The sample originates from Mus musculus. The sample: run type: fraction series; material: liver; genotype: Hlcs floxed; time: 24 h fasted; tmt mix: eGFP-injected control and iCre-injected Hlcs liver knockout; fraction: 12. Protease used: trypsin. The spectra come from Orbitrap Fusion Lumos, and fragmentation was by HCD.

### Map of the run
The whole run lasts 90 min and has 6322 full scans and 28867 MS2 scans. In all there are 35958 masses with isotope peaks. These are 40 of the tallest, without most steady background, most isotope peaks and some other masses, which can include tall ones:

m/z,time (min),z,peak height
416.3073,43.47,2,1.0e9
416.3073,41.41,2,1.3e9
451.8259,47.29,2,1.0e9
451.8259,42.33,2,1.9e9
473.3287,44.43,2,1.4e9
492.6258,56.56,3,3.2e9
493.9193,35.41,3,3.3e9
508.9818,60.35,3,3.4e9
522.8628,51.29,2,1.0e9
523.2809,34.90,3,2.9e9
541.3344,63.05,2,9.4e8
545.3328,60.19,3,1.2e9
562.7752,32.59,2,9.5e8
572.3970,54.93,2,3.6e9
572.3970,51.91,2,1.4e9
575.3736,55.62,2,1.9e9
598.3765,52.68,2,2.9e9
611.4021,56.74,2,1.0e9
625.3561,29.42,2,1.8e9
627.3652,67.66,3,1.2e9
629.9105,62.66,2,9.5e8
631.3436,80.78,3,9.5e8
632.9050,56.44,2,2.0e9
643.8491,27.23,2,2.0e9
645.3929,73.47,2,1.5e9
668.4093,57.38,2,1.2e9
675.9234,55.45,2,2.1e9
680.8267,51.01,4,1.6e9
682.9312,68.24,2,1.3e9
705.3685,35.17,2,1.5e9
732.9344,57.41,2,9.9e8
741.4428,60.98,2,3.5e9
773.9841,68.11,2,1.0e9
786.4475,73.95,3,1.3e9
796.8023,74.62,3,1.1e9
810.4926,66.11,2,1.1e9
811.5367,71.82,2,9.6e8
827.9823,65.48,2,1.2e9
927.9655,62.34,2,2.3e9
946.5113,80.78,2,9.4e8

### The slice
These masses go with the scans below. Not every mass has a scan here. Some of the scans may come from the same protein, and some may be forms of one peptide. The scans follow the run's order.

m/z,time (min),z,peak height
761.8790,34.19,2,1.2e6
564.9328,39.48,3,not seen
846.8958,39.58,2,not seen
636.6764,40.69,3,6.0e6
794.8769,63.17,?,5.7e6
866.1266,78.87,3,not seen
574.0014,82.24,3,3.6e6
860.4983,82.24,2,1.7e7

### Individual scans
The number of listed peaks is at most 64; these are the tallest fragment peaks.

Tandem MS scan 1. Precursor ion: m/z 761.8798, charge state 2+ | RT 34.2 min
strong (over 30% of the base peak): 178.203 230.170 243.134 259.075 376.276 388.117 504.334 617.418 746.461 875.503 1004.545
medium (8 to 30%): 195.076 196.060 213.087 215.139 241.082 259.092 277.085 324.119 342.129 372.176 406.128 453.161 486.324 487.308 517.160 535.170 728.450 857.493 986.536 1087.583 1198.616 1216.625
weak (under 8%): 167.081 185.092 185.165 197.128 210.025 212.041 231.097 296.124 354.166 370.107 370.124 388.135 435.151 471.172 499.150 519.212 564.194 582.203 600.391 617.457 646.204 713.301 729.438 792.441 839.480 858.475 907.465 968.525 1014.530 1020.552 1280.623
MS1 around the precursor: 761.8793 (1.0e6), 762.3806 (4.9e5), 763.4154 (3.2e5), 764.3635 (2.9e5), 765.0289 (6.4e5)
Assignments: a2 (215.139), cleaved tag (230.170), internal-EE-CO (231.097), internal-EE-H2O (241.082), b2 (243.134), internal-EM[+15.9949]-H2O (259.075), internal-EE (259.092), internal-EM[+15.9949] (277.085), b3-H2O (354.166), internal-EEE-H2O (370.124), b3 (372.176), y1 (376.276), internal-EEM[+15.9949]-H2O (388.117), internal-EEE (388.135), internal-EEM[+15.9949] (406.128), y2-H2O (486.324), y2-NH3 (487.308), y2 (504.334), b4 (519.212), internal-EEM[+15.9949]E (535.170), y3-NH3 (600.391), y3 (617.418), b6-CH4SO (713.301), y4-H2O (728.450), y4-NH3 (729.438), y4 (746.461), y5-H2O (857.493), y5-NH3 (858.475), y5 (875.503), y6-H2O (986.536), y6 (1004.545), y7-CH4SO (1087.583), y8-CH4SO (1216.625), y8 (1280.623)
Leading candidate: IEEM[+15.9949]EEELQK[+229.1629] (99%)
Protein: Transport and Golgi organization protein 1 homolog (Mia3, Q8BI84)

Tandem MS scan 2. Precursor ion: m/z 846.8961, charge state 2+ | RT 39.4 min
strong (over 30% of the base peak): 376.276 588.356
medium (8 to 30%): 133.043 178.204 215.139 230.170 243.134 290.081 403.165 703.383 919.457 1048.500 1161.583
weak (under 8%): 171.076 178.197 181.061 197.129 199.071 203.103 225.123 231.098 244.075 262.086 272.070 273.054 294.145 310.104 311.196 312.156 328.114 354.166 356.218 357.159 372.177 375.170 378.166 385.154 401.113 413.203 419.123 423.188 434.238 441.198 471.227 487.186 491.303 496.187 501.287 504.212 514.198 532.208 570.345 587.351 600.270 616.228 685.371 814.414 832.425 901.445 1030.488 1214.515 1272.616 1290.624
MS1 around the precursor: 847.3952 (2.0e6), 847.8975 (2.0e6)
Assignments: imm C(cam) (133.043), a2 (215.139), b2-H2O (225.123), cleaved tag (230.170), b2 (243.134), internal-EC[+57.0215]-CO (262.086), internal-EC[+57.0215]-H2O (272.070), internal-EC[+57.0215] (290.081), internal-DPD (328.114), internal-ELE-H2O (354.166), internal-ELE (372.177), a3 (375.170), y1 (376.276), b3-H2O (385.154), internal-EC[+57.0215]E-H2O (401.113), b3 (403.165), internal-EC[+57.0215]E (419.123), y2 (491.303), a4 (504.212), b4-H2O (514.198), b4 (532.208), y3-H2O (570.345), y3 (588.356), y4-H2O (685.371), y4 (703.383), y5-H2O (814.414), y5 (832.425), y6-H2O (901.445), y6 (919.457), y7-H2O (1030.488), y7 (1048.500), y8 (1161.583), y9-H2O (1272.616), y9 (1290.624)
Leading candidate: LEC[+57.0215]ELESEDPDK[+229.1629] (99%)
Protein: Transport and Golgi organization protein 1 homolog (Mia3, Q8BI84)

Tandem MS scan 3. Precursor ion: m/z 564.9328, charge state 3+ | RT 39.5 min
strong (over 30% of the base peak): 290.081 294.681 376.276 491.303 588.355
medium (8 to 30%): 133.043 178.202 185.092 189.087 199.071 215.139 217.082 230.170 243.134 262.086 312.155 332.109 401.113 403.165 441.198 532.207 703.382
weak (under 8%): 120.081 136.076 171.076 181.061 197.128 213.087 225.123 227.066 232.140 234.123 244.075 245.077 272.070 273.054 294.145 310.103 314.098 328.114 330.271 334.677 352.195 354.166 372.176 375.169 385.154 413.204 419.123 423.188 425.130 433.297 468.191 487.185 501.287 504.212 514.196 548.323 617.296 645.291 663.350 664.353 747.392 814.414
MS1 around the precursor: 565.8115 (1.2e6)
The same neutral mass as scan 2, in a different charge state and at about the same time. Recurring here: scan 2's b2, b3, b4, y1, y2, y3 and y4.
Assignments: imm C(cam) (133.043), internal-DP-CO (185.092), internal-ES-CO (189.087), internal-ES-H2O (199.071), internal-DP (213.087), a2 (215.139), internal-ES (217.082), b2-H2O (225.123), internal-ED-H2O (227.066), cleaved tag (230.170), b2 (243.134), internal-ED (245.077), internal-EC[+57.0215]-CO (262.086), internal-EC[+57.0215]-H2O (272.070), internal-EC[+57.0215] (290.081), y3++ (294.681), internal-SED-H2O (314.098), internal-DPD (328.114), internal-SED (332.109), y4++ (352.195), internal-ELE-H2O (354.166), internal-ELE (372.176), a3 (375.169), y1 (376.276), b3-H2O (385.154), internal-EC[+57.0215]E-H2O (401.113), b3 (403.165), internal-EC[+57.0215]E (419.123), y2 (491.303), a4 (504.212), b4-H2O (514.196), b4 (532.207), y3 (588.355), a5 (617.296), b5 (645.291), y4 (703.382), y5-H2O (814.414)
Leading candidate: LEC[+57.0215]ELESEDPDK[+229.1629] (99%)
Protein: Transport and Golgi organization protein 1 homolog (Mia3, Q8BI84)

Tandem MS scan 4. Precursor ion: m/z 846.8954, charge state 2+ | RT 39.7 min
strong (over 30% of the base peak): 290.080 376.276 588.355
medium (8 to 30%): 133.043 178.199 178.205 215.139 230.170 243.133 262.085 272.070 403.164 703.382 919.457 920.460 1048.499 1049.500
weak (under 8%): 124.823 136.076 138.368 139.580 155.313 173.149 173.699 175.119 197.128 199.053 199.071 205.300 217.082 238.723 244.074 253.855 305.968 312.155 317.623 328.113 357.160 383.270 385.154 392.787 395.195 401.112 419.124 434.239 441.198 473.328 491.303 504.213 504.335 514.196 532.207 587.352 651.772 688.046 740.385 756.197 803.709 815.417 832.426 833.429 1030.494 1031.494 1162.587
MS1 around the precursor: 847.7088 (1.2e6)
Same neutral mass as scan 3, at another charge and at about the same time. The peaks in common include scan 3's b2, b3, b4, y1, y2, y3 and y4.
Assignments: imm C(cam) (133.043), internal-ES-H2O (199.071), a2 (215.139), internal-ES (217.082), cleaved tag (230.170), b2 (243.133), internal-EC[+57.0215]-CO (262.085), internal-EC[+57.0215]-H2O (272.070), internal-EC[+57.0215] (290.080), internal-DPD (328.113), y1 (376.276), b3-H2O (385.154), internal-EC[+57.0215]E-H2O (401.112), b3 (403.164), internal-EC[+57.0215]E (419.124), y2 (491.303), a4 (504.213), b4-H2O (514.196), b4 (532.207), y3 (588.355), y4 (703.382), y5 (832.426), y6 (919.457), y6 isotope (920.460), y7-H2O (1030.494), y7 (1048.499), y7 isotope (1049.500)
Leading candidate: LEC[+57.0215]ELESEDPDK[+229.1629] (99%)
Protein: Transport and Golgi organization protein 1 homolog (Mia3, Q8BI84)

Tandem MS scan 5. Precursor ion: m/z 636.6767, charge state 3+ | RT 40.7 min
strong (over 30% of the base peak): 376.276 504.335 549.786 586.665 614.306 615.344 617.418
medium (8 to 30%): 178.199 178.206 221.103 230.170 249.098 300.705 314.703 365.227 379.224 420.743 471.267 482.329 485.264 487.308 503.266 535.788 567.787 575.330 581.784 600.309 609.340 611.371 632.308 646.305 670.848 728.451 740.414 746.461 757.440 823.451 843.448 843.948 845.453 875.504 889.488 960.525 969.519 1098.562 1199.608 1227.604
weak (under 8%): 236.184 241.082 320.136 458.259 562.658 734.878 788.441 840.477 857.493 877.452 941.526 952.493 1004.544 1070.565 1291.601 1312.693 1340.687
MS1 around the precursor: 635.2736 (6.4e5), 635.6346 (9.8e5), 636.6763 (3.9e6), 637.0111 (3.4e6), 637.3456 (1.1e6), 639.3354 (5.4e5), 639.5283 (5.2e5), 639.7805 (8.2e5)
Relative to scan 1, the neutral mass is about 385.26 Da heavier. Recurring here: that scan's y1, y2, y3, y4, y5 and y6. Shifted by that mass: that scan's b3 to 757.440 (b4 here).
Assignments: cleaved tag (230.170), b3++ (314.703), y1 (376.276), b4++ (379.224), b2-NH3 (482.329), y2-NH3 (487.308), y2 (504.335), b7++ (581.784), b3-NH3 (611.371), p-CH4SO+++ (615.344), y3 (617.418), y8-NH3++ (632.308), b8++ (646.305), y4-H2O (728.451), b4-NH3 (740.414), y4 (746.461), b4 (757.440), b5-CH4SO (840.477), y5-H2O (857.493), y5 (875.504), b6-CH4SO (969.519), y6 (1004.544), b7-CH4SO (1098.562), b8-CH4SO (1227.604), b8 (1291.601), b9-CH4SO (1340.687)
Leading candidate: [+229.1629]-RIEEM[+15.9949]EEELQK[+229.1629] (99%)
Protein: Transport and Golgi organization protein 1 homolog (Mia3, Q8BI84)

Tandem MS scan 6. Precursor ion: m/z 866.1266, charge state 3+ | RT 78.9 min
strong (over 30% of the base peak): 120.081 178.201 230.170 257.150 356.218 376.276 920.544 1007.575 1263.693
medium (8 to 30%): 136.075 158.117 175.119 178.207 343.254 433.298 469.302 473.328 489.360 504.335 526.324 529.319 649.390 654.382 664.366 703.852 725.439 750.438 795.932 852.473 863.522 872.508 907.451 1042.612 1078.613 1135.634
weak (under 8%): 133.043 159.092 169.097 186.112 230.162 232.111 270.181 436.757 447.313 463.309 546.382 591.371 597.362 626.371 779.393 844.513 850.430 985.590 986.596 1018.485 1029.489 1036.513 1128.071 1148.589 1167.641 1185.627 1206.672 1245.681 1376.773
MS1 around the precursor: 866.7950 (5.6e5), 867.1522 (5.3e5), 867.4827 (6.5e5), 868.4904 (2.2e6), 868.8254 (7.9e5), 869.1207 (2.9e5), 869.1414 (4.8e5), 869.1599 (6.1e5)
Assignments: imm F (120.081), imm C(cam) (133.043), cleaved tag (230.170), b1 (343.254), y1 (376.276), y2 (447.313), y3 (504.335), b3 (529.319), b4 (626.371), y4 (664.366), b5 (725.439), y5 (779.393), a6 (844.513), y6 (850.430), b6 (872.508), y7 (907.451), b7 (985.590), y8-NH3 (1018.485), b8 (1042.612), y9 (1148.589)
Leading candidate: [+229.1629]-LADPVFIGFC[+57.0215]VLQGADC[+57.0215]GAK[+229.1629] (99%)
Protein: UDP-N-acetylhexosamine pyrophosphorylase-like protein 1 (Uap1l1, Q3TW96)

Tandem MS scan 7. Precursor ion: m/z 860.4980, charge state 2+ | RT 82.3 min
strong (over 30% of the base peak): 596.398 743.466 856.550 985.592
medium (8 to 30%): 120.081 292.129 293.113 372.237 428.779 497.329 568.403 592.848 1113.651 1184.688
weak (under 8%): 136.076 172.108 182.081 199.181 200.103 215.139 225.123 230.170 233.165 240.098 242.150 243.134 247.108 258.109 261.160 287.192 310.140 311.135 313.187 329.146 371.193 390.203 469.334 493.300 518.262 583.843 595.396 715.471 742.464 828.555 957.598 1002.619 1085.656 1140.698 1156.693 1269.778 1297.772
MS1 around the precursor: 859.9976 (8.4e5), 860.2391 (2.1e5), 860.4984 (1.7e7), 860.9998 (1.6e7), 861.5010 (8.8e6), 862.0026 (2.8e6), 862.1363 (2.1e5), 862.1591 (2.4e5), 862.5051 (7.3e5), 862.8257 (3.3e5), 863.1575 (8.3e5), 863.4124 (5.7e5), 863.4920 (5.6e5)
Assignments: imm F (120.081), imm Y (136.076), internal-QA-CO (172.108), y1 (182.081), internal-QA (200.103), internal-LE-CO (215.139), internal-LE-H2O (225.123), cleaved tag (230.170), internal-FL-CO (233.165), internal-EQ-H2O (240.098), internal-IQ (242.150), internal-LE (243.134), internal-EQ (258.109), internal-FL (261.160), b1 (287.192), y2-H2O (292.129), y2-NH3 (293.113), y2 (310.140), internal-EQA-H2O (311.135), internal-QAL (313.187), internal-EQA (329.146), internal-LEQ (371.193), internal-FLE (390.203), a3 (469.334), b3 (497.329), internal-FLEQ (518.262), a4 (568.403), b4 (596.398), a5 (715.471), b5 (743.466), a6 (828.555), b6 (856.550), a7 (957.598), b7 (985.592), a8 (1085.656), b8 (1113.651), a9 (1156.693), b9 (1184.688), a10 (1269.778), b10 (1297.772)
Leading candidate: [+229.1629]-GPLVFLEQALIQY (99%)
Protein: Serine--tRNA ligase, cytoplasmic (Sars1, P26638)

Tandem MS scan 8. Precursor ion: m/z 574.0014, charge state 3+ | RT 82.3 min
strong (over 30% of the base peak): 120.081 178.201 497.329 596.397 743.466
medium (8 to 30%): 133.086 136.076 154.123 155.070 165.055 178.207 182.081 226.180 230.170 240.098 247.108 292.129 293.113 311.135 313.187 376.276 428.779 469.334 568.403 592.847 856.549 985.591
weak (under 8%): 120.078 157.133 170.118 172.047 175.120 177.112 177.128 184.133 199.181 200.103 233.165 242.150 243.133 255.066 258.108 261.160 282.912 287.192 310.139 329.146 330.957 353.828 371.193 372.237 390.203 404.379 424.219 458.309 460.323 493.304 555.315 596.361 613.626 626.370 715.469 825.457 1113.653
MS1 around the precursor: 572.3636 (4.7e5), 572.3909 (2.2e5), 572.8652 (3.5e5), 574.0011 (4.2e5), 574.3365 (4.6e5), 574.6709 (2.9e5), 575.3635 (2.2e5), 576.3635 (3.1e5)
Same neutral mass as scan 7, at another charge and at about the same time. The peaks in common include that scan's b3, b4, b5, b6, b7, b8, y1 and y2.
Assignments: imm F (120.081), imm Y (136.076), y1 (182.081), internal-QA (200.103), cleaved tag (230.170), internal-FL-CO (233.165), internal-EQ-H2O (240.098), internal-IQ (242.150), internal-LE (243.133), internal-EQ (258.108), internal-FL (261.160), b1 (287.192), y2-H2O (292.129), y2-NH3 (293.113), y2 (310.139), internal-EQA-H2O (311.135), internal-QAL (313.187), internal-EQA (329.146), internal-LEQ (371.193), internal-FLE (390.203), a3 (469.334), b3 (497.329), a4 (568.403), b4 (596.397), a5 (715.469), b5 (743.466), b6 (856.549), b7 (985.591), b8 (1113.653)
Leading candidate: [+229.1629]-GPLVFLEQALIQY (99%)
Protein: Serine--tRNA ligase, cytoplasmic (Sars1, P26638)

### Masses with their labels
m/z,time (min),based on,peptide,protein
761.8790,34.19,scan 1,IEEM[+15.9949]EEELQK[+229.1629],Mia3
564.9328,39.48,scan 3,LEC[+57.0215]ELESEDPDK[+229.1629],Mia3
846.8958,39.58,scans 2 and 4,LEC[+57.0215]ELESEDPDK[+229.1629],Mia3
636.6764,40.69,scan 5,[+229.1629]-RIEEM[+15.9949]EEELQK[+229.1629],Mia3
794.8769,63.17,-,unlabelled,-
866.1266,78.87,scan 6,[+229.1629]-LADPVFIGFC[+57.0215]VLQGADC[+57.0215]GAK[+229.1629],Uap1l1
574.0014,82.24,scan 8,[+229.1629]-GPLVFLEQALIQY,Sars1
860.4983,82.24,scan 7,[+229.1629]-GPLVFLEQALIQY,Sars1

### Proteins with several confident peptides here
- Scans 1, 2, 3, 4 and 5: 3 peptides of Transport and Golgi organization protein 1 homolog (Mia3, Q8BI84). These scans cover residues 1442-1453 and 1599-1609 of its 1930 residues.